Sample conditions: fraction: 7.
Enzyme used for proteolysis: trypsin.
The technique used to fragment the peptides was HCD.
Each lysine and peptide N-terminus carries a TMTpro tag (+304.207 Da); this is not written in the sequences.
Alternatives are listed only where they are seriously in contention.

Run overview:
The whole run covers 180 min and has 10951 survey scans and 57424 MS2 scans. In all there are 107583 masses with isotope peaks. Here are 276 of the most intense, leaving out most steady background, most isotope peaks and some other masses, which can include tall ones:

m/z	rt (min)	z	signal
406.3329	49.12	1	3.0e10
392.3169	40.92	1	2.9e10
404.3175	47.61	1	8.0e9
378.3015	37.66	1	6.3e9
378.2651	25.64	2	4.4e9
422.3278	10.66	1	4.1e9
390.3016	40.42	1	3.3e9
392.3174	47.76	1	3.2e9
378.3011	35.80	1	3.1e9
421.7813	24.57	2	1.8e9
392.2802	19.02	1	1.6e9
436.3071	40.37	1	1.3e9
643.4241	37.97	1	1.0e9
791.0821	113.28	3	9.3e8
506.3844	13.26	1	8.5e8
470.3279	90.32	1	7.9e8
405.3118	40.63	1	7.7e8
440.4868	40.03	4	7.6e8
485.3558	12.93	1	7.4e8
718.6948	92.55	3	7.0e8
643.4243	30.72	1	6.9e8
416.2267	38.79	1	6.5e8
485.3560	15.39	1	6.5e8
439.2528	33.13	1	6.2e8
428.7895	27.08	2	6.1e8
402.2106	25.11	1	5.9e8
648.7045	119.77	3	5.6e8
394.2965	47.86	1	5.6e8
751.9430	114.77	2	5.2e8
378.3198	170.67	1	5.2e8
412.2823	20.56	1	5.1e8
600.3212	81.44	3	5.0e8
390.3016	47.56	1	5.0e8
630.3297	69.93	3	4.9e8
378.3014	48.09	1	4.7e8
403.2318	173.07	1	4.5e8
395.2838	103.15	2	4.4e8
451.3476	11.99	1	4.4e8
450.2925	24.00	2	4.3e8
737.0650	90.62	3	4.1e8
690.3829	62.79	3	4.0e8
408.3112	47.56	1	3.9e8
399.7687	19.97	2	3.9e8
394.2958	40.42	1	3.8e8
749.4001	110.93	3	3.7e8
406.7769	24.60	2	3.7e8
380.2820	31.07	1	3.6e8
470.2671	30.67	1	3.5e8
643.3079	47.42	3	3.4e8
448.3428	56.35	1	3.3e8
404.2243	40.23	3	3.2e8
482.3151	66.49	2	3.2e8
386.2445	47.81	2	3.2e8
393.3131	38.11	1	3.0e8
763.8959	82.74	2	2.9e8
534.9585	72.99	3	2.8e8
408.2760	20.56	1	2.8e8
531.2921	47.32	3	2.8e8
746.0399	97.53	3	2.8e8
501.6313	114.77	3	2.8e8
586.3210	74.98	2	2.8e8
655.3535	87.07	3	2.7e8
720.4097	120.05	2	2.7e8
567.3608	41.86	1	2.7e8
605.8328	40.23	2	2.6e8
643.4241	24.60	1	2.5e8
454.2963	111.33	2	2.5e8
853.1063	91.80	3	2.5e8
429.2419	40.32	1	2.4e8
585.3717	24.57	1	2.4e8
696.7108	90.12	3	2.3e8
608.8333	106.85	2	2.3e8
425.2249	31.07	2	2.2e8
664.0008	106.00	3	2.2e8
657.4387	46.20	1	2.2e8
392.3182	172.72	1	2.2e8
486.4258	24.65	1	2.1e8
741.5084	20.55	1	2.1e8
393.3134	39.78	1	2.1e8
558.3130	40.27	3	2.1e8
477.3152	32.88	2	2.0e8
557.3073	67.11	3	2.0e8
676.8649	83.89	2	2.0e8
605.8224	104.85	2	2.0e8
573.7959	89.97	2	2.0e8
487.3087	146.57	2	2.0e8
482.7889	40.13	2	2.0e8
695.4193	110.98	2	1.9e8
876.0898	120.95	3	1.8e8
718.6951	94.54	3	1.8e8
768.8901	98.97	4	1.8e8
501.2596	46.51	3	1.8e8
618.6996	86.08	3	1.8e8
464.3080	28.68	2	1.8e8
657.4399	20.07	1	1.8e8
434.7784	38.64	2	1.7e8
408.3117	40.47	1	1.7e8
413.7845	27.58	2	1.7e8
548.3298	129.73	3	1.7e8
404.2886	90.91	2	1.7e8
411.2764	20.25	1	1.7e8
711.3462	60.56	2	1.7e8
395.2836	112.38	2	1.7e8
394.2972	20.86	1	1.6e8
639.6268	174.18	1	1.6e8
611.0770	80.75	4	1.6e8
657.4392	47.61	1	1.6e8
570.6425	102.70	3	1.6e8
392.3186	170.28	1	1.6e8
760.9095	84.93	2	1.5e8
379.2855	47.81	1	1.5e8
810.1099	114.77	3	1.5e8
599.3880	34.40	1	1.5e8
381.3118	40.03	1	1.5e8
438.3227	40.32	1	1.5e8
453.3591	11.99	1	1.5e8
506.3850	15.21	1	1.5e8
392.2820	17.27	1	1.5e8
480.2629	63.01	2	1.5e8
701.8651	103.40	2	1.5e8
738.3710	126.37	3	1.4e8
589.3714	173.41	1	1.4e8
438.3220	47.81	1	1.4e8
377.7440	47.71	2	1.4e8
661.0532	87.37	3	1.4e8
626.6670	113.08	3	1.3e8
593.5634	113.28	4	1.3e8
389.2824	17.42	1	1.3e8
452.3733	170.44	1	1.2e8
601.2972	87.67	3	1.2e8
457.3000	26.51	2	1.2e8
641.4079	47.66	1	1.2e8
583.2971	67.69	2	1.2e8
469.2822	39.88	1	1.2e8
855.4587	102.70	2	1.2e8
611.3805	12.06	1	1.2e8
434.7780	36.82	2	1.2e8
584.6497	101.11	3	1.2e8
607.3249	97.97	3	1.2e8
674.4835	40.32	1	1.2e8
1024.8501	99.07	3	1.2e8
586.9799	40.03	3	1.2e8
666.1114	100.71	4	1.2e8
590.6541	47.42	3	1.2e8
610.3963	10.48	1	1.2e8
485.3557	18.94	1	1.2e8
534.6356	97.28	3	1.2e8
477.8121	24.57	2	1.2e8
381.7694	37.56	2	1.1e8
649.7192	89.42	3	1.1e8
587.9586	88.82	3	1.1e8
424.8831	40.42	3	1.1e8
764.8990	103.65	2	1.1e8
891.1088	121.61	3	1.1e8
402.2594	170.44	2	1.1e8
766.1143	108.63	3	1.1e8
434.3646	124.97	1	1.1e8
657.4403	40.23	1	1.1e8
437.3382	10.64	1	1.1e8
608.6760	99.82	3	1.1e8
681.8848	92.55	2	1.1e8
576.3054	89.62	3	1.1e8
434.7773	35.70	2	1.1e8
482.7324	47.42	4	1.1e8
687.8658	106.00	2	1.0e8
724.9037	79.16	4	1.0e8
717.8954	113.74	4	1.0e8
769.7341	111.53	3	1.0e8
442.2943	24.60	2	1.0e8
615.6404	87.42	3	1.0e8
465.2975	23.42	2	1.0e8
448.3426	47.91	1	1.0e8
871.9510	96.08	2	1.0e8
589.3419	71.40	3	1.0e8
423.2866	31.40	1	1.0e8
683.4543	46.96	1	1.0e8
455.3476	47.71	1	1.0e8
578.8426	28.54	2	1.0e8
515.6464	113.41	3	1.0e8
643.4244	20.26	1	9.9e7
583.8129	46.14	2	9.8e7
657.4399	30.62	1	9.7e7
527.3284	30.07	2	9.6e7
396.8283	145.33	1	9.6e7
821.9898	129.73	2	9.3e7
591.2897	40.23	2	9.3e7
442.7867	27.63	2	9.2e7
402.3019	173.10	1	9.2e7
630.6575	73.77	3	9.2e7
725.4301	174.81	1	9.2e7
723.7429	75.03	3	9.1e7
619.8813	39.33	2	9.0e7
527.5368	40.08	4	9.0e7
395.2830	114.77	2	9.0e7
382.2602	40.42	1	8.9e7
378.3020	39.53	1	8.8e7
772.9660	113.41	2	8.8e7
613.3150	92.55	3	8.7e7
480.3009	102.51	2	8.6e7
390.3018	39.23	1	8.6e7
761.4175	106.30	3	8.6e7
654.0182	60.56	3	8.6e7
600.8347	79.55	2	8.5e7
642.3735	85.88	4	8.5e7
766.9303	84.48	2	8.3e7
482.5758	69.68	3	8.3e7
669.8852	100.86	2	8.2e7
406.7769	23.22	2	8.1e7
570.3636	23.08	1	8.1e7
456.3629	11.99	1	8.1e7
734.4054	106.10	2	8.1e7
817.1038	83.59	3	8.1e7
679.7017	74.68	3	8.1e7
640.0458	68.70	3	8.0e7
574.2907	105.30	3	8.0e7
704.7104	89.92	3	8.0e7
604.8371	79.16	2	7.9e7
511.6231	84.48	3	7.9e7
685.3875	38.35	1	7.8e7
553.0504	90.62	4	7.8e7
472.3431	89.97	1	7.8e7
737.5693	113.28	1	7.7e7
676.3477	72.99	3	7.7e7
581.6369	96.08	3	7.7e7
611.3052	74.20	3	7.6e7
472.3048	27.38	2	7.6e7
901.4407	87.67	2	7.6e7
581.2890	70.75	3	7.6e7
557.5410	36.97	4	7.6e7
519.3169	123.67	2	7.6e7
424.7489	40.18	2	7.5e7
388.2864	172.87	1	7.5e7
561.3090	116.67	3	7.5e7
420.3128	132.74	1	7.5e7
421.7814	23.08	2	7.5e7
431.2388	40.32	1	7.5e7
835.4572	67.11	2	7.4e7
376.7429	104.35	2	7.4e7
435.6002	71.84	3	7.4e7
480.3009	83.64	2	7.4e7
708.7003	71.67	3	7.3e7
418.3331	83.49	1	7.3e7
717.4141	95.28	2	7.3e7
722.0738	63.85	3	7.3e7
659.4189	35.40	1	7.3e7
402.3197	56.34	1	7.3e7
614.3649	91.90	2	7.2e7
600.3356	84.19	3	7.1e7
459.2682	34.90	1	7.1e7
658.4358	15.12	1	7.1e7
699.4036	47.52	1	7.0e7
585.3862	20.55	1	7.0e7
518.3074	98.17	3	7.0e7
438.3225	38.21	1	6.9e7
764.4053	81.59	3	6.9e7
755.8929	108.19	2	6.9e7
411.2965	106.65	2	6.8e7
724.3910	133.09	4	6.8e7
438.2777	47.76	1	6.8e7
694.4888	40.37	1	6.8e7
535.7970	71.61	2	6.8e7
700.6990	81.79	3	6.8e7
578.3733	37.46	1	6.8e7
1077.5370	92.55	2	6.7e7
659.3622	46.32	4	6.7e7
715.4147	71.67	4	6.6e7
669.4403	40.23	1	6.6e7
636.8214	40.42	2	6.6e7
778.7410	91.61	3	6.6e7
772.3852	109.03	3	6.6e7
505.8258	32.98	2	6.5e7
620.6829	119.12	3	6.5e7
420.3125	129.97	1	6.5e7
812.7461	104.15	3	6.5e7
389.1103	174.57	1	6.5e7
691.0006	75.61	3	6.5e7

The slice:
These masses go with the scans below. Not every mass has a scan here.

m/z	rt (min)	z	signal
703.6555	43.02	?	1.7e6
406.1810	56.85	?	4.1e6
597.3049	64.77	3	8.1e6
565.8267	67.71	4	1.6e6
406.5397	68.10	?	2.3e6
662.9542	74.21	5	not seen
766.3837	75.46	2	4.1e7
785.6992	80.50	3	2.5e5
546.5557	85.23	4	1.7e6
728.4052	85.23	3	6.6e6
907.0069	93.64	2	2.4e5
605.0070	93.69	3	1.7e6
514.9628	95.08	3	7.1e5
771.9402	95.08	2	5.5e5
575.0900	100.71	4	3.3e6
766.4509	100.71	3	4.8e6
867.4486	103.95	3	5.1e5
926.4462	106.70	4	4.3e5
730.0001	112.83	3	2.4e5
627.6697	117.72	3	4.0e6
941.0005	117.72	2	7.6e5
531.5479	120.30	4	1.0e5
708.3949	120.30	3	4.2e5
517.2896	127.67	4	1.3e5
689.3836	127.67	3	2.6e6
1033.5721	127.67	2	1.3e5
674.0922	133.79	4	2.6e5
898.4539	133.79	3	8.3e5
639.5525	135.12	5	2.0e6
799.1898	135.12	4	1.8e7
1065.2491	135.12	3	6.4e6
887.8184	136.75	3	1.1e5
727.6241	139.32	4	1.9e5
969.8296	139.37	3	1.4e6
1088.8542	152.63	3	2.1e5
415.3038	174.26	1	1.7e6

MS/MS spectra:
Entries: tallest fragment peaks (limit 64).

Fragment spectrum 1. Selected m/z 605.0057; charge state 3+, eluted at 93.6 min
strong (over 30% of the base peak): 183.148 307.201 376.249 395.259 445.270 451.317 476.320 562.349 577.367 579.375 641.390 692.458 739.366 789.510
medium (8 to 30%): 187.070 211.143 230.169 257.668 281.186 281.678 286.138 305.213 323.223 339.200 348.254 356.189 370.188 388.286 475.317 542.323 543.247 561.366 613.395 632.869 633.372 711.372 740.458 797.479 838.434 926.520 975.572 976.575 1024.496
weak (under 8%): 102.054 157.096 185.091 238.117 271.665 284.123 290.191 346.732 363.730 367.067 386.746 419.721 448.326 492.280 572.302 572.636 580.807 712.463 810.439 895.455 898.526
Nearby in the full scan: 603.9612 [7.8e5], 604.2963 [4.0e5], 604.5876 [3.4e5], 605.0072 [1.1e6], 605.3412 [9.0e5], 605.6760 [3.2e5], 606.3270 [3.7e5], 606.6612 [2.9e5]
Peptide call: AS(ph)PVVGEPLQK
Certainty: very high
Explained peaks: 102.054 = immonium E, 157.096 = int VG, 183.148 = int PL-CO, 187.070 = int GE, 211.143 = int PL, 281.678 = y2-NH3^2+, 284.123 = int GEP, 286.138 = int VGE, 290.191 = y2^2+, 305.213 = cleaved tag, 339.200 = int PLQ, 346.732 = y3^2+, 348.254 = a1, 376.249 = b1, 386.746 = y4-NH3^2+, 395.259 = y4^2+, 445.270 = b2-H3PO4, 451.317 = y1, 542.323 = b3-H3PO4, 543.247 = b2, 561.366 = y2-H2O, 562.349 = y2-NH3, 579.375 = y2, 641.390 = b4-H3PO4, 692.458 = y3, 711.372 = a4, 739.366 = b4, 740.458 = b5-H3PO4, 789.510 = y4, 797.479 = b6-H3PO4, 810.439 = a5, 838.434 = b5, 895.455 = b6, 926.520 = b7-H3PO4, 975.572 = y6, 976.575 = y6 M+1, 1024.496 = b7

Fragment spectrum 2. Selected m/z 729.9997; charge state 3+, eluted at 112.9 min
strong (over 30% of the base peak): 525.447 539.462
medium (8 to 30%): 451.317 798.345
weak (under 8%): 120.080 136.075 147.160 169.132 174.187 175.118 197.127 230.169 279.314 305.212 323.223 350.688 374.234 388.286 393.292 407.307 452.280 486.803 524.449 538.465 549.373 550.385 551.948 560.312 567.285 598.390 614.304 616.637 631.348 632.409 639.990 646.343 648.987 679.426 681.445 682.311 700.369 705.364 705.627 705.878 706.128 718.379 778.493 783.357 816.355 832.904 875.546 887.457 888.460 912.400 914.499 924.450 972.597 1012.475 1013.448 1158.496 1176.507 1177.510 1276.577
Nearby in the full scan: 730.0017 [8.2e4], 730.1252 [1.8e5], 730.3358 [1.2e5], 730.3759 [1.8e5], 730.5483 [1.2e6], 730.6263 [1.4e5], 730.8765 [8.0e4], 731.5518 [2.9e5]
Peptide call: S(ph)WASPVYTETDGTFSR
Certainty: high
Explained peaks: 120.080 = immonium F, 136.075 = immonium Y, 175.118 = y1, 305.212 = cleaved tag, 560.312 = b2-H3PO4, 567.285 = y5, 631.348 = b3-H3PO4, 682.311 = y6, 718.379 = b4-H3PO4, 783.357 = y7, 798.345 = b4-H2O, 816.355 = b4, 912.400 = y8, 914.499 = b6-H3PO4, 1012.475 = b6, 1013.448 = y9, 1158.496 = y10-H2O, 1176.507 = y10, 1177.510 = y10 M+1, 1276.577 = b8

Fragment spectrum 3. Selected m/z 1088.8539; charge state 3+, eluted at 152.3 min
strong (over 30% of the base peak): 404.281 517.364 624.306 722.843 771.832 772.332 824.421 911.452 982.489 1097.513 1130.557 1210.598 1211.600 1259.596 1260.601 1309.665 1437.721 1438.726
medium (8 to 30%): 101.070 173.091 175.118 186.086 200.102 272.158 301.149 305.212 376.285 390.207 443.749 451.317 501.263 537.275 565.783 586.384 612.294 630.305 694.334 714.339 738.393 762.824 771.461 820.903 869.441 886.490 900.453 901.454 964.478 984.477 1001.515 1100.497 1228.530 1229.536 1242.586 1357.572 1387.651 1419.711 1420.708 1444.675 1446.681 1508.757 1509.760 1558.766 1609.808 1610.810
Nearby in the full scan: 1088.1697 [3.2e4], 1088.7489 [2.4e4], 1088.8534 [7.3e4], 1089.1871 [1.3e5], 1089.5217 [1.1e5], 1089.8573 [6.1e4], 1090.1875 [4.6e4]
Peptide call: VLS(ph)GQDDEEQGLTAQVLDASSLSFNTR
Certainty: very high
Explained peaks: 101.070 = immonium Q, 173.091 = int TA, 175.118 = y1, 186.086 = int GQ, 200.102 = int AQ, 272.158 = int GLT, 301.149 = int TAQ, 305.212 = cleaved tag, 376.285 = a1, 390.207 = y3, 404.281 = b1, 517.364 = b2, 537.275 = y4, 586.384 = b3-H3PO4, 624.306 = y5, 771.461 = b5-H3PO4, 824.421 = y7, 869.441 = b5, 886.490 = b6-H3PO4, 911.452 = y8, 964.478 = y9-H2O, 982.489 = y9, 1001.515 = b7-H3PO4, 1097.513 = y10, 1130.557 = b8-H3PO4, 1210.598 = y11, 1211.600 = y11 M+1, 1228.530 = b8, 1229.536 = b8 M+1, 1259.596 = b9-H3PO4, 1260.601 = b9-H3PO4 M+1, 1309.665 = y12, 1357.572 = b9, 1387.651 = b10-H3PO4, 1419.711 = y13-H2O, 1420.708 = y13-NH3, 1437.721 = y13, 1438.726 = y13 M+1, 1444.675 = b11-H3PO4, 1508.757 = y14, 1509.760 = y14 M+1, 1609.808 = y15, 1610.810 = y15 M+1

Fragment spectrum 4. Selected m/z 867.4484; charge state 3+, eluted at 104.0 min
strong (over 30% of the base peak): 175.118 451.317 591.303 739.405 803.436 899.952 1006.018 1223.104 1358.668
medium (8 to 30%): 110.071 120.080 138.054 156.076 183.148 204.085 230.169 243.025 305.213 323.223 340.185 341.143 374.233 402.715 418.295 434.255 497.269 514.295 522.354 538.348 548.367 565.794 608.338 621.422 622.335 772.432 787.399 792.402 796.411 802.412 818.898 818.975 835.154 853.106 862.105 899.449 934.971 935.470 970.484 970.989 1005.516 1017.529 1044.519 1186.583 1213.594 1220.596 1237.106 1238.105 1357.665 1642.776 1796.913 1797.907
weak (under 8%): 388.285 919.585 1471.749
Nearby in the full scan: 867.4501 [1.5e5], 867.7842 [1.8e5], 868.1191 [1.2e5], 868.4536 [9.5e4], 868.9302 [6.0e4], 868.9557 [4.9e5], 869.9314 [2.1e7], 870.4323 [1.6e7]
Peptide call: GNDGRPTQLPNEVDAAFPLER
Certainty: very high
Explained peaks: 120.080 = immonium F, 175.118 = y1, 305.213 = cleaved tag, 340.185 = int PLE, 341.143 = int PNE, 402.715 = b5^2+, 497.269 = y4-NH3, 514.295 = y4, 565.794 = b8^2+, 591.303 = b3, 622.335 = b9^2+, 787.399 = b5-NH3, 792.402 = b12^2+, 803.436 = y7, 899.449 = b14^2+, 899.952 = b14^2+ M+1, 934.971 = b15^2+, 935.470 = b15^2+ M+1, 970.484 = b16^2+, 970.989 = b16^2+ M+1, 1005.516 = y18^2+, 1017.529 = y9, 1357.665 = y12, 1358.668 = y12 M+1, 1796.913 = y16, 1797.907 = b14

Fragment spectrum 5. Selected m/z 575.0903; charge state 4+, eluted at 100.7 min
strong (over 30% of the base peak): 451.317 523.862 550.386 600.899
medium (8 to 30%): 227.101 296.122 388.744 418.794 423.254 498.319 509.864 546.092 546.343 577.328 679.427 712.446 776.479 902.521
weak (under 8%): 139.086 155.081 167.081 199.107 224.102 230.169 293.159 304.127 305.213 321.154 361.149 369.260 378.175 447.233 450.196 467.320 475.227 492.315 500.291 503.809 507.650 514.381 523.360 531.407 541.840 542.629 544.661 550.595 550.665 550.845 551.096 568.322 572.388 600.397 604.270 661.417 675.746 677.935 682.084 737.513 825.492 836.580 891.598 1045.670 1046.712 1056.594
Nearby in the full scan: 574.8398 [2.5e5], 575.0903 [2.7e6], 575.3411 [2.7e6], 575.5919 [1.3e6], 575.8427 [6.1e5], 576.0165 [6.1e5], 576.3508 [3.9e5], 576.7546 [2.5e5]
Peptide call: KVPLPGPGS(ph)PEVK
Certainty: very high
Explained peaks: 155.081 = int PG, 199.107 = int PE-CO, 227.101 = int PE, 305.213 = cleaved tag, 369.260 = b1^2+, 388.744 = y4^2+, 418.794 = b2^2+, 423.254 = y5-H3PO4^2+, 451.317 = y1, 467.320 = b3^2+, 500.291 = y7-H3PO4^2+, 523.862 = b4^2+, 550.386 = y2, 550.595 = precursor-H3PO4^4+, 550.845 = precursor-H3PO4^4+ M+1, 551.096 = precursor-H3PO4^4+ M+2, 572.388 = b5^2+, 577.328 = y9-H3PO4^2+, 600.899 = b6^2+, 661.417 = y3-H2O, 677.935 = b8^2+, 679.427 = y3, 712.446 = b9-H3PO4^2+, 737.513 = b1, 776.479 = y4, 825.492 = b11-H3PO4^2+, 836.580 = b2, 902.521 = y6-H3PO4, 1046.712 = b4, 1056.594 = y8-H3PO4

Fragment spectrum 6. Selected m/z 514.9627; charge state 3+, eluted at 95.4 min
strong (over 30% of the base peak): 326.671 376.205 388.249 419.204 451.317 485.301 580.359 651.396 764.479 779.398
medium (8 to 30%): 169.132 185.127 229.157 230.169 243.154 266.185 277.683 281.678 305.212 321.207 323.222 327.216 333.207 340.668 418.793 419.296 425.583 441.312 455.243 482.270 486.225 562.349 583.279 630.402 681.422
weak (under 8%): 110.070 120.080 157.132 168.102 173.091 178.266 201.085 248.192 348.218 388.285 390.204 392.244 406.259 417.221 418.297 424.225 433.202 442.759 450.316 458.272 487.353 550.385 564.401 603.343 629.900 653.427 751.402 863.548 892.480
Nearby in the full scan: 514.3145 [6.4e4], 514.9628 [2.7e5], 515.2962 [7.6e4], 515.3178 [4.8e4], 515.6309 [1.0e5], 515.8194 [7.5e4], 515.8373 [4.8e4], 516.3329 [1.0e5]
Peptide call: T(ph)PPVLAEK
Certainty: very high
Explained peaks: 281.678 = y2-H2O^2+, 305.212 = cleaved tag, 451.317 = y1, 485.301 = b2-H3PO4, 486.225 = b1, 562.349 = y2-H2O, 580.359 = y2, 583.279 = b2, 651.396 = y3, 681.422 = b4-H3PO4, 751.402 = a4, 764.479 = y4, 779.398 = b4, 863.548 = y5, 892.480 = b5

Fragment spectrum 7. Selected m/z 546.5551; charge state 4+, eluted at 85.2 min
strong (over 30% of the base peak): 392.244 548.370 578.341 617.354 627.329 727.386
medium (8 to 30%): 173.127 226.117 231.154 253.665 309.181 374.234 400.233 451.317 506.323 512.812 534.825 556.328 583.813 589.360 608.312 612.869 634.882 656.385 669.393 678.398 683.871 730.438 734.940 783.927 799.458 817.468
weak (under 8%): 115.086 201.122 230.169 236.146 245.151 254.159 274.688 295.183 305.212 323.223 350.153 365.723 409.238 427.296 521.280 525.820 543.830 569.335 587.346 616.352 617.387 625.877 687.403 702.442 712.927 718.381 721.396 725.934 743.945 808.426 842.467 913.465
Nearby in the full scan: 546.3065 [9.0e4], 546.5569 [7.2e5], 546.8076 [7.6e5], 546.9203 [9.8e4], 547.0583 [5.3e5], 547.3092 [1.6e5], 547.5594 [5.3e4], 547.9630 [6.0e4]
Peptide call: SPQLSLSPRPTS(ph)PK
Certainty: high
Other contenders: SPQLSLSPRPT(ph)SPK (very low)
Explained peaks, assuming the first: 173.127 = int LS-CO, 201.122 = int LS, 226.117 = int PQ, 254.159 = int PR, 274.688 = y2^2+, 305.212 = cleaved tag, 392.244 = b1, 451.317 = y1, 534.825 = y7-H3PO4^2+, 548.370 = y2, 578.341 = y8-H3PO4^2+, 583.813 = y7^2+, 589.360 = a3, 617.354 = b3, 617.387 = y3-H3PO4, 627.329 = y8^2+, 634.882 = y9-H3PO4^2+, 678.398 = y10-H3PO4^2+, 683.871 = y9^2+, 702.442 = a4, 718.381 = y10-H2O^2+, 727.386 = y10^2+, 730.438 = b4, 734.940 = y11-H3PO4^2+, 783.927 = y11^2+, 799.458 = b5-H2O, 817.468 = b5, 913.465 = y5

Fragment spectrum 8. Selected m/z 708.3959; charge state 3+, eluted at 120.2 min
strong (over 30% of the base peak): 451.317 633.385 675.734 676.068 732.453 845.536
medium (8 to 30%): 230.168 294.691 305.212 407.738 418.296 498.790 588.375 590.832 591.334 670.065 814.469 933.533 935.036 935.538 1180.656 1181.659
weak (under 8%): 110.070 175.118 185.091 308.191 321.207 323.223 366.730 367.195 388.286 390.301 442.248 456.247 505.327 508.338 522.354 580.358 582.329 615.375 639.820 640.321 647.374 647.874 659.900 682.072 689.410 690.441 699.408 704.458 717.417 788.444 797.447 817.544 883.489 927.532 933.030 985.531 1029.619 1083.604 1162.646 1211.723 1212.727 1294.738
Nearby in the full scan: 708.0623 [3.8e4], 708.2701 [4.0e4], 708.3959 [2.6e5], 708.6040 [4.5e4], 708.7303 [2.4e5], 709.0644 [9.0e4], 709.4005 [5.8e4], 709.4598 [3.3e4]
Peptide call: LSQVLPSLS(ph)PEHK
Certainty: very high
Explained peaks: 110.070 = immonium H, 185.091 = int PS, 294.691 = y2^2+, 305.212 = cleaved tag, 390.301 = a1, 407.738 = y4^2+, 418.296 = b1, 442.248 = y5-H3PO4^2+, 451.317 = y1, 498.790 = y6-H3PO4^2+, 505.327 = b2, 588.375 = y2, 590.832 = y8-H3PO4^2+, 591.334 = y8-H3PO4^2+ M+1, 615.375 = b3-H2O, 633.385 = b3, 639.820 = y8^2+, 640.321 = y8^2+ M+1, 647.374 = y9-H3PO4^2+, 647.874 = y9-H3PO4^2+ M+1, 675.734 = precursor-H3PO4^3+, 699.408 = y3-H2O, 704.458 = a4, 717.417 = y3, 732.453 = b4, 797.447 = y4-NH3, 814.469 = y4, 817.544 = a5, 845.536 = b5, 883.489 = y5-H3PO4, 1029.619 = b7, 1083.604 = y7-H3PO4, 1180.656 = y8-H3PO4, 1181.659 = y8-H3PO4 M+1, 1211.723 = b9-H3PO4, 1212.727 = b9-H3PO4 M+1

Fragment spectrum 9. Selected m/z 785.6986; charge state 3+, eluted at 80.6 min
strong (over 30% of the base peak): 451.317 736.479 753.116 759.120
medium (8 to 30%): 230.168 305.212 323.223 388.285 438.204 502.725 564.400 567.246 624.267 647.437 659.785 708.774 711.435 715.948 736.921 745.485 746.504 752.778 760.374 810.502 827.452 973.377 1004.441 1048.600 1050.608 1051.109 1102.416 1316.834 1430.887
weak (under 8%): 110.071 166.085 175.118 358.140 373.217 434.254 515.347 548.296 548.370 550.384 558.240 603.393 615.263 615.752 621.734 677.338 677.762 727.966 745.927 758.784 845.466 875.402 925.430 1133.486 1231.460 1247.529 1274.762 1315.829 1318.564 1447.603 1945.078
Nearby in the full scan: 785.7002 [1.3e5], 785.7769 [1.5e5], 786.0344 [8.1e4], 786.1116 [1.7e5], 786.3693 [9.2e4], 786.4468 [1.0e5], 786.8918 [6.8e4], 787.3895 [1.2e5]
Peptide call: ENET(ph)DEENAEVM(ox)IK
Certainty: very high
Explained peaks: 305.212 = cleaved tag, 434.254 = b1, 451.317 = y1, 548.296 = b2, 564.400 = y2, 647.437 = y3-CH4SO, 677.338 = b3, 711.435 = y3, 746.504 = y4-CH4SO, 760.374 = b4-H3PO4, 810.502 = y4, 875.402 = b5-H3PO4, 973.377 = b5, 1004.441 = b6-H3PO4, 1102.416 = b6, 1133.486 = b7-H3PO4, 1231.460 = b7, 1247.529 = b8-H3PO4, 1318.564 = b9-H3PO4, 1447.603 = b10-H3PO4

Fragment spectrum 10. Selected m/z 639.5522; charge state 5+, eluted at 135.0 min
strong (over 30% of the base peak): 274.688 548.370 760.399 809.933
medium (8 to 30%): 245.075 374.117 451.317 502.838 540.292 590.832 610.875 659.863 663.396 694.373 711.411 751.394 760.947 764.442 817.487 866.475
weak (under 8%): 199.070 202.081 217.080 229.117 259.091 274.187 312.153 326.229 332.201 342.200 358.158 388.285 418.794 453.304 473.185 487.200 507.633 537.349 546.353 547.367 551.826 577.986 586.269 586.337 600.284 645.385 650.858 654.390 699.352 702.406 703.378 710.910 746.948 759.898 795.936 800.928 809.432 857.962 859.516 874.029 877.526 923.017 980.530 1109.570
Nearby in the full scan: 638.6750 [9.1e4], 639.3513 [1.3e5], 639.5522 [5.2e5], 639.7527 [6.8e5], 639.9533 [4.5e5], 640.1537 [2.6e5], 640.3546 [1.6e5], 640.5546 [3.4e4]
Peptide call: KVS(ph)VSESNVLLDEEVLTDPK
Certainty: high
Explained peaks: 199.070 = int SE-H2O, 202.081 = int SN, 217.080 = int SE, 229.117 = int LD, 245.075 = int DE, 259.091 = int EE, 274.688 = y2^2+, 332.201 = y3^2+, 342.200 = int LLD, 358.158 = int LDE, 374.117 = int DEE, 418.794 = b2^2+, 451.317 = y1, 453.304 = b3-H3PO4^2+, 473.185 = int DEEV, 487.200 = int LDEE, 502.838 = b4-H3PO4^2+, 546.353 = b5-H3PO4^2+, 548.370 = y2, 551.826 = b4^2+, 586.337 = b5-H2O^2+, 610.875 = b6-H3PO4^2+, 645.385 = y3-H2O, 650.858 = b6-H2O^2+, 654.390 = b7-H3PO4^2+, 659.863 = b6^2+, 663.396 = y3, 694.373 = b7-H2O^2+, 703.378 = b7^2+, 711.411 = b8-H3PO4^2+, 751.394 = b8-H2O^2+, 760.399 = b8^2+, 760.947 = b9-H3PO4^2+, 764.442 = y4, 800.928 = b9-H2O^2+, 809.933 = b9^2+, 817.487 = b10-H3PO4^2+, 857.962 = b10-NH3^2+, 859.516 = y5-H2O, 866.475 = b10^2+, 874.029 = b11-H3PO4^2+, 877.526 = y5, 923.017 = b11^2+, 980.530 = b12^2+, 1109.570 = b14^2+

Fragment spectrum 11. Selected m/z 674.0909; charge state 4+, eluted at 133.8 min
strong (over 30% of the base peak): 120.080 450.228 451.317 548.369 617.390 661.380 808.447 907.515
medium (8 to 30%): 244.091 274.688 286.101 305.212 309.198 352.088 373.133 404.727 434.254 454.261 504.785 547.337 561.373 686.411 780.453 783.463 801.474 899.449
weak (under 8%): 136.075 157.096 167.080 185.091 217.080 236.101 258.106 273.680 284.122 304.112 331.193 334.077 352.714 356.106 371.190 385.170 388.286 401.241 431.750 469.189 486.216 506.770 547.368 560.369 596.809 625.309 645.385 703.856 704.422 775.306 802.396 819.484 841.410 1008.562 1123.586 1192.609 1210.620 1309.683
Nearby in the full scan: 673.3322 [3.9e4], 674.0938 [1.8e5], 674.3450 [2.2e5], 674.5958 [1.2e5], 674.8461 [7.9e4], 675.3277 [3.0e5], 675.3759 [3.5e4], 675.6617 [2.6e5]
Peptide call: ELNFVTDSVDQELPSS(ph)PK
Certainty: very high
Explained peaks: 120.080 = immonium F, 157.096 = int PS-CO, 167.080 = int PS-H2O, 185.091 = int PS, 217.080 = int TD, 244.091 = int DQ, 258.106 = int QE, 274.688 = y2^2+, 286.101 = int TDS-H2O, 304.112 = int TDS, 305.212 = cleaved tag, 309.198 = y3-H3PO4^2+, 334.077 = int PSS(ph)-H2O, 352.088 = int PSS(ph), 352.714 = y4-H3PO4^2+, 371.190 = int QEL, 373.133 = int DQE, 401.241 = y5-H3PO4^2+, 434.254 = b1, 450.228 = y5^2+, 451.317 = y1, 486.216 = int DQEL, 506.770 = y6^2+, 547.337 = b2, 548.369 = y2, 617.390 = y3-H3PO4, 661.380 = b3, 704.422 = y4-H3PO4, 780.453 = a4, 801.474 = y5-H3PO4, 802.396 = y4, 808.447 = b4, 899.449 = y5, 907.515 = b5, 1008.562 = b6, 1123.586 = b7, 1192.609 = b8-H2O, 1210.620 = b8, 1309.683 = b9

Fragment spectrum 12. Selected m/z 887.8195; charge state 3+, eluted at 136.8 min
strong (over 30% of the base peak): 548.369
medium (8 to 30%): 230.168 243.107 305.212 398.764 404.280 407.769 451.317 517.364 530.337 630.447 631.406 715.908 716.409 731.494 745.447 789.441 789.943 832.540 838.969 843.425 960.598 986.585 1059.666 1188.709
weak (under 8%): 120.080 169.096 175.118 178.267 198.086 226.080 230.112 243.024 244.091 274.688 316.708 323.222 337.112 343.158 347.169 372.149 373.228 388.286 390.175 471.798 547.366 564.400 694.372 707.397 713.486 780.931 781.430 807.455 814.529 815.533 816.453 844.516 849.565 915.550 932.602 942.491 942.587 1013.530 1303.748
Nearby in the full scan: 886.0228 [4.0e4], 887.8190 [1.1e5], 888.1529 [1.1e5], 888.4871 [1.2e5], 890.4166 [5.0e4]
Peptide call: VLLTTQVENQFAAVNT(ph)PK
Certainty: very high
Explained peaks: 120.080 = immonium F, 226.080 = int EN-H2O, 230.112 = int TQ, 243.107 = int NQ, 244.091 = int EN, 274.688 = y2^2+, 305.212 = cleaved tag, 343.158 = int VEN, 347.169 = int QFA, 372.149 = int ENQ, 373.228 = y4-H3PO4^2+, 390.175 = int NQF, 404.280 = b1, 451.317 = y1, 517.364 = b2, 548.369 = y2, 630.447 = b3, 631.406 = y3-H3PO4, 713.486 = b4-H2O, 731.494 = b4, 745.447 = y4-H3PO4, 814.529 = b5-H2O, 832.540 = b5, 843.425 = y4, 844.516 = y5-H3PO4, 915.550 = y6-H3PO4, 932.602 = a6, 942.491 = y5, 942.587 = b6-H2O, 960.598 = b6, 986.585 = y7-H3PO4, 1013.530 = y6, 1059.666 = b7, 1188.709 = b8

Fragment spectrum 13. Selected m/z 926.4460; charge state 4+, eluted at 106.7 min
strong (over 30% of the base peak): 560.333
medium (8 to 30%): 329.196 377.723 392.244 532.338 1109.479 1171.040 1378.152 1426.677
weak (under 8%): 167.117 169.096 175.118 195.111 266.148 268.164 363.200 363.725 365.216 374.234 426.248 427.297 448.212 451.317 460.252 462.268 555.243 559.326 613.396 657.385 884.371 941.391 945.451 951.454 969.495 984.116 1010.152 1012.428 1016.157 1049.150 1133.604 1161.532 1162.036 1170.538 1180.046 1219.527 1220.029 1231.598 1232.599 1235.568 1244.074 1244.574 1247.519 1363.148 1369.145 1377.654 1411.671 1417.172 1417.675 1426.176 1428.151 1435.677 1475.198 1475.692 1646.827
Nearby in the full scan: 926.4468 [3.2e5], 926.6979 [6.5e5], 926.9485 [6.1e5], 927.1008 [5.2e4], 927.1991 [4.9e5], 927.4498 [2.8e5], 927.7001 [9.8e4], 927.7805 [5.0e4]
Peptide call: SPAPPPPAVFPAARPEPGEGLSS(ph)PAGGSYETGDR
Certainty: moderate
Other contenders: SPAPPPPAVFPAARPEPGEGLS(ph)SPAGGSYETGDR (very low)
Explained peaks, assuming the first: 167.117 = int PP-CO, 169.096 = int PA, 175.118 = y1, 195.111 = int PP, 266.148 = int PAP, 268.164 = int PAV, 363.200 = int PAPP, 365.216 = int PPAV, 392.244 = b1, 448.212 = y4, 460.252 = int PAPPP, 462.268 = int PPPAV, 532.338 = a3, 555.243 = y11^2+, 560.333 = b3, 657.385 = b4, 884.371 = y8, 941.391 = y9, 1012.428 = y10, 1109.479 = y11, 1170.538 = y24-H3PO4^2+, 1171.040 = y24-H3PO4^2+ M+1, 1219.527 = y24^2+, 1220.029 = y24^2+ M+1, 1244.074 = y25-H3PO4^2+, 1244.574 = y25-H3PO4^2+ M+1, 1377.654 = y28-H3PO4^2+, 1426.176 = y29-H3PO4^2+

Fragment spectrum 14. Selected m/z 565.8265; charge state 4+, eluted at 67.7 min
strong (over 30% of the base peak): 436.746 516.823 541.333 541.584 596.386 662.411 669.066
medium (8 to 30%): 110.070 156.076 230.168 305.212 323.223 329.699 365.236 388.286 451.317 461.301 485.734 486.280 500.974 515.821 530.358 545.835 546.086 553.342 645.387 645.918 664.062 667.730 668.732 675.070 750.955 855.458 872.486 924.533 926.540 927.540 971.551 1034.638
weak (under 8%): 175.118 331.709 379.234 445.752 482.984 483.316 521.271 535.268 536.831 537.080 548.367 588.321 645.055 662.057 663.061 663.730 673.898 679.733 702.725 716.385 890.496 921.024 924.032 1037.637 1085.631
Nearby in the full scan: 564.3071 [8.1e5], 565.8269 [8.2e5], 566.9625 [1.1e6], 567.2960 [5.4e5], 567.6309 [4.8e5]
Peptide call: RAGS(ph)VDVPKPNK
Certainty: very high
Explained peaks: 305.212 = cleaved tag, 329.699 = b4-H3PO4^2+, 331.709 = y3^2+, 379.234 = b5-H3PO4^2+, 436.746 = b6-H3PO4^2+, 451.317 = y1, 485.734 = b6^2+, 486.280 = b7-H3PO4^2+, 530.358 = int PK, 535.268 = b7^2+, 541.333 = precursor-H3PO4^4+, 541.584 = precursor-H3PO4^4+ M+1, 596.386 = y5^2+, 645.387 = y3-NH3, 645.918 = y6^2+, 662.411 = y3, 750.955 = b9-H3PO4^2+, 872.486 = b6-H3PO4, 971.551 = b7-H3PO4

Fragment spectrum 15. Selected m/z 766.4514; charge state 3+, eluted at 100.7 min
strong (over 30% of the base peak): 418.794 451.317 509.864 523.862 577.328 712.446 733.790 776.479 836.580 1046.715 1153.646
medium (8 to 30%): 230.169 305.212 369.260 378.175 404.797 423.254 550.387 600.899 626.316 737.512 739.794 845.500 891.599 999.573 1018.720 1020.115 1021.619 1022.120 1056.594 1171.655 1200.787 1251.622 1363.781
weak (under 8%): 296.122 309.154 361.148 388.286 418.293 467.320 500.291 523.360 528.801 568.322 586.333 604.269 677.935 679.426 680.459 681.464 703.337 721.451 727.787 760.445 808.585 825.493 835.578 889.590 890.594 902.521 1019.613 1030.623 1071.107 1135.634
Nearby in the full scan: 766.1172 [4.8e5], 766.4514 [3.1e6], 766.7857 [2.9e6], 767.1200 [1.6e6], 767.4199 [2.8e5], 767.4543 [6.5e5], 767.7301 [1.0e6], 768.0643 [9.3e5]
The same neutral mass as scan 5, in a different charge state and at about the same time. Recurring here: that scan's b4, b4^2+, b6^2+, b8^2+, y1, y2, y3 and y4.
Peptide call: KVPLPGPGS(ph)PEVK
Certainty: very high
Explained peaks: 305.212 = cleaved tag, 309.154 = int PGPG, 369.260 = b1^2+, 418.794 = b2^2+, 423.254 = y5-H3PO4^2+, 451.317 = y1, 467.320 = b3^2+, 500.291 = y7-H3PO4^2+, 523.862 = b4^2+, 528.801 = y8-H3PO4^2+, 550.387 = y2, 577.328 = y9-H3PO4^2+, 600.899 = b6^2+, 626.316 = y9^2+, 677.935 = b8^2+, 679.426 = y3, 712.446 = b9-H3PO4^2+, 733.790 = precursor-H3PO4^3+, 737.512 = b1, 760.445 = precursor-H2O^3+, 776.479 = y4, 808.585 = a2, 825.493 = b11-H3PO4^2+, 836.580 = b2, 845.500 = y5-H3PO4, 902.521 = y6-H3PO4, 999.573 = y7-H3PO4, 1018.720 = a4, 1046.715 = b4, 1056.594 = y8-H3PO4, 1153.646 = y9-H3PO4, 1200.787 = b6, 1251.622 = y9, 1363.781 = y11-H3PO4

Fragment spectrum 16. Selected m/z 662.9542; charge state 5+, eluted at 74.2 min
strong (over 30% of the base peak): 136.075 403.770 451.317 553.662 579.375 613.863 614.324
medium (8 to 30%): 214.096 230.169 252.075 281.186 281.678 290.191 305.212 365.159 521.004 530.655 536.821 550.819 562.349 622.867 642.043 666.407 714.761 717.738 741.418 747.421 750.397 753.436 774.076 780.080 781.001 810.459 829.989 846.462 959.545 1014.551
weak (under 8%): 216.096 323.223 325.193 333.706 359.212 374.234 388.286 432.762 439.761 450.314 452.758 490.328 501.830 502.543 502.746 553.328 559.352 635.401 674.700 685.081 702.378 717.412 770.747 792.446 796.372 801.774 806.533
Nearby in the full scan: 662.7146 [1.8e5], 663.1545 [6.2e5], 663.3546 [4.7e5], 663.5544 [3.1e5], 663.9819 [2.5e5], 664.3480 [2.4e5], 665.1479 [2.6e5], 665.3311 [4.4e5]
Peptide call: KS(ph)PVGKS(ph)PPATGSAYGSSQK
Certainty: high
Explained peaks: 136.075 = immonium Y, 216.096 = int SQ, 281.678 = y2-NH3^2+, 290.191 = y2^2+, 305.212 = cleaved tag, 325.193 = y3-NH3^2+, 333.706 = y3^2+, 403.770 = b2-H3PO4^2+, 451.317 = y1, 452.758 = b2^2+, 490.328 = int GK, 501.830 = b4-H3PO4^2+, 530.655 = b6^3+, 550.819 = b4^2+, 562.349 = y2-NH3, 579.375 = y2, 666.407 = y3, 674.700 = b10^3+, 753.436 = y4, 780.080 = b14^3+, 792.446 = y5-H2O, 806.533 = b2-H3PO4, 810.459 = y5, 829.989 = b7-H3PO4^2+

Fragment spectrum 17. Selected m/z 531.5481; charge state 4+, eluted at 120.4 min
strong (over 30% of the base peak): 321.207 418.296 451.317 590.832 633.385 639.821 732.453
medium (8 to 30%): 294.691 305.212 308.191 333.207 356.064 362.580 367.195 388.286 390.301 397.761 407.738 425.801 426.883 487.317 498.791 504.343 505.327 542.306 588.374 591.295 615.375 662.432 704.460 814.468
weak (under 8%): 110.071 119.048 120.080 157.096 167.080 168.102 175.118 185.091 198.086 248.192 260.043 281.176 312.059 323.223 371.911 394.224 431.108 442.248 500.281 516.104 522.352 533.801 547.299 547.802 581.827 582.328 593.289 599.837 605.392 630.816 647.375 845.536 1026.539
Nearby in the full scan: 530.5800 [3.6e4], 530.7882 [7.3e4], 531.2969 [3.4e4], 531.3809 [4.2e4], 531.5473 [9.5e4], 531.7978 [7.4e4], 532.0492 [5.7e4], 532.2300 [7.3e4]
Same neutral mass as scan 8, at another charge and at about the same time. The peaks in common include scan 8's b4, b5, y1, y2, y2^2+, y4, y4^2+ and y8^2+.
Peptide call: LSQVLPSLS(ph)PEHK
Certainty: very high
Explained peaks: 110.071 = immonium H, 157.096 = int PS-CO, 167.080 = int PS-H2O, 185.091 = int PS, 294.691 = y2^2+, 305.212 = cleaved tag, 390.301 = a1, 407.738 = y4^2+, 418.296 = b1, 426.883 = y8^3+, 442.248 = y5-H3PO4^2+, 451.317 = y1, 487.317 = b2-H2O, 498.791 = y6-H3PO4^2+, 505.327 = b2, 542.306 = y7-H3PO4^2+, 588.374 = y2, 590.832 = y8-H3PO4^2+, 591.295 = y7^2+, 605.392 = a3, 615.375 = b3-H2O, 630.816 = y8-H2O^2+, 633.385 = b3, 639.821 = y8^2+, 647.375 = y9-H3PO4^2+, 704.460 = a4, 732.453 = b4, 814.468 = y4, 845.536 = b5

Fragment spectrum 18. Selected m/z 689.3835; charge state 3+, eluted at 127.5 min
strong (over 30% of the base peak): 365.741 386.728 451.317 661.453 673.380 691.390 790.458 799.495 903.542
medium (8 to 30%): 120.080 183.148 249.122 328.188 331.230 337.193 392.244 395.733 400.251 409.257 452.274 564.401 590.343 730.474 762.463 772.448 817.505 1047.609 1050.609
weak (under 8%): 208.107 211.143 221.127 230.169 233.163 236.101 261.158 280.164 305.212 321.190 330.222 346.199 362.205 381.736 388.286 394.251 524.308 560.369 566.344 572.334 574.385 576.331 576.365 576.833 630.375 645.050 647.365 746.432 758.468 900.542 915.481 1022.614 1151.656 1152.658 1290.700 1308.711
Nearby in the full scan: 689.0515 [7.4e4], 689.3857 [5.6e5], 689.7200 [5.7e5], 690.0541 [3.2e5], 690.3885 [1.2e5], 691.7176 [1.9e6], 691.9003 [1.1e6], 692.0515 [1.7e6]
Peptide call: SPTTVLFTSS(ph)PIK
Certainty: very high
Explained peaks: 120.080 = immonium F, 183.148 = int PI-CO, 211.143 = int PI, 221.127 = int FT-CO, 233.163 = int LF-CO, 249.122 = int FT, 261.158 = int LF, 305.212 = cleaved tag, 331.230 = y3^2+, 362.205 = int LFT, 365.741 = y4-H3PO4^2+, 392.244 = b1, 409.257 = y5-H3PO4^2+, 451.317 = y1, 564.401 = y2, 572.334 = b3-H2O, 590.343 = b3, 661.453 = y3, 673.380 = b4-H2O, 691.390 = b4, 730.474 = y4-H3PO4, 762.463 = a5, 772.448 = b5-H2O, 790.458 = b5, 817.505 = y5-H3PO4, 903.542 = b6, 915.481 = y5, 1022.614 = a7, 1050.609 = b7, 1151.656 = b8, 1152.658 = b8 M+1

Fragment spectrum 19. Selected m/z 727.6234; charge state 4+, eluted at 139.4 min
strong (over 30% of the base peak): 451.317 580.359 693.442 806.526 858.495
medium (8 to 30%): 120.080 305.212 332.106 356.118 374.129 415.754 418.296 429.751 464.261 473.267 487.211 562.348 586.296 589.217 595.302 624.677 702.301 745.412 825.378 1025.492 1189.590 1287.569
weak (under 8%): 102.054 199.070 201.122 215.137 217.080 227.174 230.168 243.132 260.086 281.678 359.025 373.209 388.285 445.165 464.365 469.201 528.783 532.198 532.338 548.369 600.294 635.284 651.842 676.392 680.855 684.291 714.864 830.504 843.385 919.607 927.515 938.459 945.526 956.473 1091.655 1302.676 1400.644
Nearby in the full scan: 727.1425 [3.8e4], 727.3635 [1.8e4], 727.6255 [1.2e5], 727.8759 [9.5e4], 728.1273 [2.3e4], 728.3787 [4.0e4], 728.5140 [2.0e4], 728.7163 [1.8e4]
Peptide call: LNS(ph)GSLSEDLGSAGGSGDIILEK
Certainty: high
Other contenders: LNSGS(ph)LSEDLGSAGGSGDIILEK (very low)
Explained peaks, assuming the first: 102.054 = immonium E, 199.070 = int SE-H2O, 201.122 = int SL, 215.137 = int LE-CO, 217.080 = int SE, 227.174 = int II, 243.132 = int LE, 260.086 = int SGD, 281.678 = y2-H2O^2+, 305.212 = cleaved tag, 332.106 = int SED, 418.296 = b1, 451.317 = y1, 532.338 = b2, 562.348 = y2-H2O, 580.359 = y2, 693.442 = y3, 745.412 = b5-H3PO4, 806.526 = y4, 825.378 = b5-H2O, 843.385 = b5, 858.495 = b6-H3PO4, 919.607 = y5, 938.459 = b6-H2O, 945.526 = b7-H3PO4, 956.473 = b6, 1025.492 = b7-H2O, 1091.655 = y7, 1189.590 = b9-H3PO4, 1287.569 = b9, 1302.676 = b10-H3PO4, 1400.644 = b10

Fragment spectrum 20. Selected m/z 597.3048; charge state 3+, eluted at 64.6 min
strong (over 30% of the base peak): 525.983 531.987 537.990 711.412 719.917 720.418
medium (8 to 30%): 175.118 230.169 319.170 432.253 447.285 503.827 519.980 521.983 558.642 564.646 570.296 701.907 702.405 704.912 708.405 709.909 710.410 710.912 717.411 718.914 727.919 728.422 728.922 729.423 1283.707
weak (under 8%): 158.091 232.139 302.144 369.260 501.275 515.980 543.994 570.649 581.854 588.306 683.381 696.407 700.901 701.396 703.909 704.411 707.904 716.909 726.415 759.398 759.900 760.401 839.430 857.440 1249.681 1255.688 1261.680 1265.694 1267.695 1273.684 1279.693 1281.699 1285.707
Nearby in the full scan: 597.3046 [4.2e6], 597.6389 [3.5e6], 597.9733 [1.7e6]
Peptide call: KSS(ph)ISS(ph)ISGR
Certainty: low
Other contenders: KS(ph)SISS(ph)ISGR (very low); KSS(ph)IS(ph)SISGR (very low)
Explained peaks, assuming the first: 158.091 = y1-NH3, 175.118 = y1, 232.139 = y2, 302.144 = y3-NH3, 319.170 = y3, 369.260 = b1^2+, 432.253 = y4, 447.285 = b3-H3PO4^2+, 501.275 = y5-H3PO4, 503.827 = b4-H3PO4^2+, 564.646 = precursor-H3PO4^3+, 588.306 = y6-H3PO4

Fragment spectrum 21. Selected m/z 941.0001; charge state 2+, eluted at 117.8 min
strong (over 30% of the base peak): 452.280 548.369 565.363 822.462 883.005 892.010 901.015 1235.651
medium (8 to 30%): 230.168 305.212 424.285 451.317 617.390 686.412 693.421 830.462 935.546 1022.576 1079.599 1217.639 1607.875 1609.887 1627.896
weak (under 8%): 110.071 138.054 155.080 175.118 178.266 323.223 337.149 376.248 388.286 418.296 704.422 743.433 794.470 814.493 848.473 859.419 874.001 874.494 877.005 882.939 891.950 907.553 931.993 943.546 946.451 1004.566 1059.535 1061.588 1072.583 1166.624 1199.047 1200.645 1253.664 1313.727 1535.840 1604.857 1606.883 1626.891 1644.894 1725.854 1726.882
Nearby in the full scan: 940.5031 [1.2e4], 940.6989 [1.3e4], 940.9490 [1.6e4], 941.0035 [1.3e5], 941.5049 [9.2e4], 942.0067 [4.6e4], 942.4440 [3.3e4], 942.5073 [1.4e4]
Peptide call: FIQELSGSS(ph)PK
Certainty: very high
Explained peaks: 305.212 = cleaved tag, 424.285 = a1, 451.317 = y1, 452.280 = b1, 548.369 = y2, 565.363 = b2, 617.390 = y3-H3PO4, 693.421 = b3, 704.422 = y4-H3PO4, 794.470 = a4, 822.462 = b4, 848.473 = y6-H3PO4, 859.419 = y5, 892.010 = precursor-H3PO4^2+, 907.553 = a5, 931.993 = precursor-H2O^2+, 935.546 = b5, 946.451 = y6, 1004.566 = b6-H2O, 1022.576 = b6, 1059.535 = y7, 1061.588 = b7-H2O, 1079.599 = b7, 1166.624 = b8, 1235.651 = b9-H3PO4

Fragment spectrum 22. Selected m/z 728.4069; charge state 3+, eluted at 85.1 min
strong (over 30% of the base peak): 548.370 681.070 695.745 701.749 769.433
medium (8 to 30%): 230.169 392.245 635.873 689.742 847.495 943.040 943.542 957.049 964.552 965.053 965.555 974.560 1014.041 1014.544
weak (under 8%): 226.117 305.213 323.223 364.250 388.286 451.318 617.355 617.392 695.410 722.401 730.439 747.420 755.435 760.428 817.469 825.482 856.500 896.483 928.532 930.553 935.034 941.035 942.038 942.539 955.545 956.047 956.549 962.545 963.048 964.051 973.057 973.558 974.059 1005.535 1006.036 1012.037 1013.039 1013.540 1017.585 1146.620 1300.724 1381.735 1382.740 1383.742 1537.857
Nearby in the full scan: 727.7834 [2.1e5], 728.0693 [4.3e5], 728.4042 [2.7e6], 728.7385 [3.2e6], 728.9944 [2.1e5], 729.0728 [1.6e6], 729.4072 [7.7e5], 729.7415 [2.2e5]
Same neutral mass as scan 7, in a different charge state and at about the same time. Recurring here: that scan's b1, b3, b4, b5, y1 and y2.
Peptide call: SPQLSLSPRPTS(ph)PK
Certainty: high
Explained peaks: 226.117 = int PQ, 305.213 = cleaved tag, 364.250 = a1, 392.245 = b1, 451.318 = y1, 548.370 = y2, 617.355 = b3, 617.392 = y3-H3PO4, 635.873 = b9^2+, 695.745 = precursor-H3PO4^3+, 722.401 = precursor-H2O^3+, 730.439 = b4, 769.433 = b12-H3PO4^2+, 817.469 = b5, 847.495 = y13-H3PO4^2+, 896.483 = y13^2+, 930.553 = b6, 1017.585 = b7, 1537.857 = b12-H3PO4

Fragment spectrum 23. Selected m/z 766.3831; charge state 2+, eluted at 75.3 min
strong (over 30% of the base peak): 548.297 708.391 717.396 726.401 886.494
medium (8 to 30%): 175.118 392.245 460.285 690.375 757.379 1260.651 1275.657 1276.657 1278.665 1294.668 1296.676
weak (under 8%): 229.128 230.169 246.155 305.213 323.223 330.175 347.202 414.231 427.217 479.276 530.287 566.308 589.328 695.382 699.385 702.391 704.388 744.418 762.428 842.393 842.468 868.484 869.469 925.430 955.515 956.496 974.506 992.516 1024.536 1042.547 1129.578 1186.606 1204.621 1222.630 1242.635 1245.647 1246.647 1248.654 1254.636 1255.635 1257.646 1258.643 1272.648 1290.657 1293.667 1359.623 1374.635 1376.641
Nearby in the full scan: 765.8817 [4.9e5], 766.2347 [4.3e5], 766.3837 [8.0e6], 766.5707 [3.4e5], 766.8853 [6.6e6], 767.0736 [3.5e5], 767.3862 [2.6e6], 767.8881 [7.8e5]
Peptide call: no confident match

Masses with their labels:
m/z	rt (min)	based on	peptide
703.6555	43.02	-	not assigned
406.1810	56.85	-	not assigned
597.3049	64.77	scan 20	KSS(ph)ISS(ph)ISGR (site uncertain)
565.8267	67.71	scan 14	RAGS(ph)VDVPKPNK
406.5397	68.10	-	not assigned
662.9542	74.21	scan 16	KS(ph)PVGKS(ph)PPATGSAYGSSQK
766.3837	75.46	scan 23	not assigned
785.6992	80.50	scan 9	ENET(ph)DEENAEVM(ox)IK
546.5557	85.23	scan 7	SPQLSLSPRPTS(ph)PK (site uncertain)
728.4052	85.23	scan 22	SPQLSLSPRPTS(ph)PK
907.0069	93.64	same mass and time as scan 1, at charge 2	AS(ph)PVVGEPLQK
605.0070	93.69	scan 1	AS(ph)PVVGEPLQK
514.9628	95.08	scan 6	T(ph)PPVLAEK
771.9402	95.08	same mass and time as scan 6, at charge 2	T(ph)PPVLAEK
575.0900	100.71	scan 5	KVPLPGPGS(ph)PEVK
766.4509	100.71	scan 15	KVPLPGPGS(ph)PEVK
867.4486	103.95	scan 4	GNDGRPTQLPNEVDAAFPLER
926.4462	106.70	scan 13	SPAPPPPAVFPAARPEPGEGLSS(ph)PAGGSYETGDR (site uncertain)
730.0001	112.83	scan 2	S(ph)WASPVYTETDGTFSR
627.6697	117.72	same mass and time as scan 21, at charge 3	FIQELSGSS(ph)PK
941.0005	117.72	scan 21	FIQELSGSS(ph)PK
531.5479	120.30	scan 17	LSQVLPSLS(ph)PEHK
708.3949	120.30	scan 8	LSQVLPSLS(ph)PEHK
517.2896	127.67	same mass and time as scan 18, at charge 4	SPTTVLFTSS(ph)PIK
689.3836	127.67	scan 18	SPTTVLFTSS(ph)PIK
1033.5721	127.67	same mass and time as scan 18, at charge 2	SPTTVLFTSS(ph)PIK
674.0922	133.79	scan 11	ELNFVTDSVDQELPSS(ph)PK
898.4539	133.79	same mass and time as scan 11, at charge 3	ELNFVTDSVDQELPSS(ph)PK
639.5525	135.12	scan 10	KVS(ph)VSESNVLLDEEVLTDPK
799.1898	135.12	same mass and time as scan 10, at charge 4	KVS(ph)VSESNVLLDEEVLTDPK
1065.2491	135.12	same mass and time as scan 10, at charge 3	KVS(ph)VSESNVLLDEEVLTDPK
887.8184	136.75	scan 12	VLLTTQVENQFAAVNT(ph)PK
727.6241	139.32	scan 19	LNS(ph)GSLSEDLGSAGGSGDIILEK (site uncertain)
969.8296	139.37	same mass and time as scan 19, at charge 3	LNS(ph)GSLSEDLGSAGGSGDIILEK (site uncertain)
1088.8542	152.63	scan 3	VLS(ph)GQDDEEQGLTAQVLDASSLSFNTR
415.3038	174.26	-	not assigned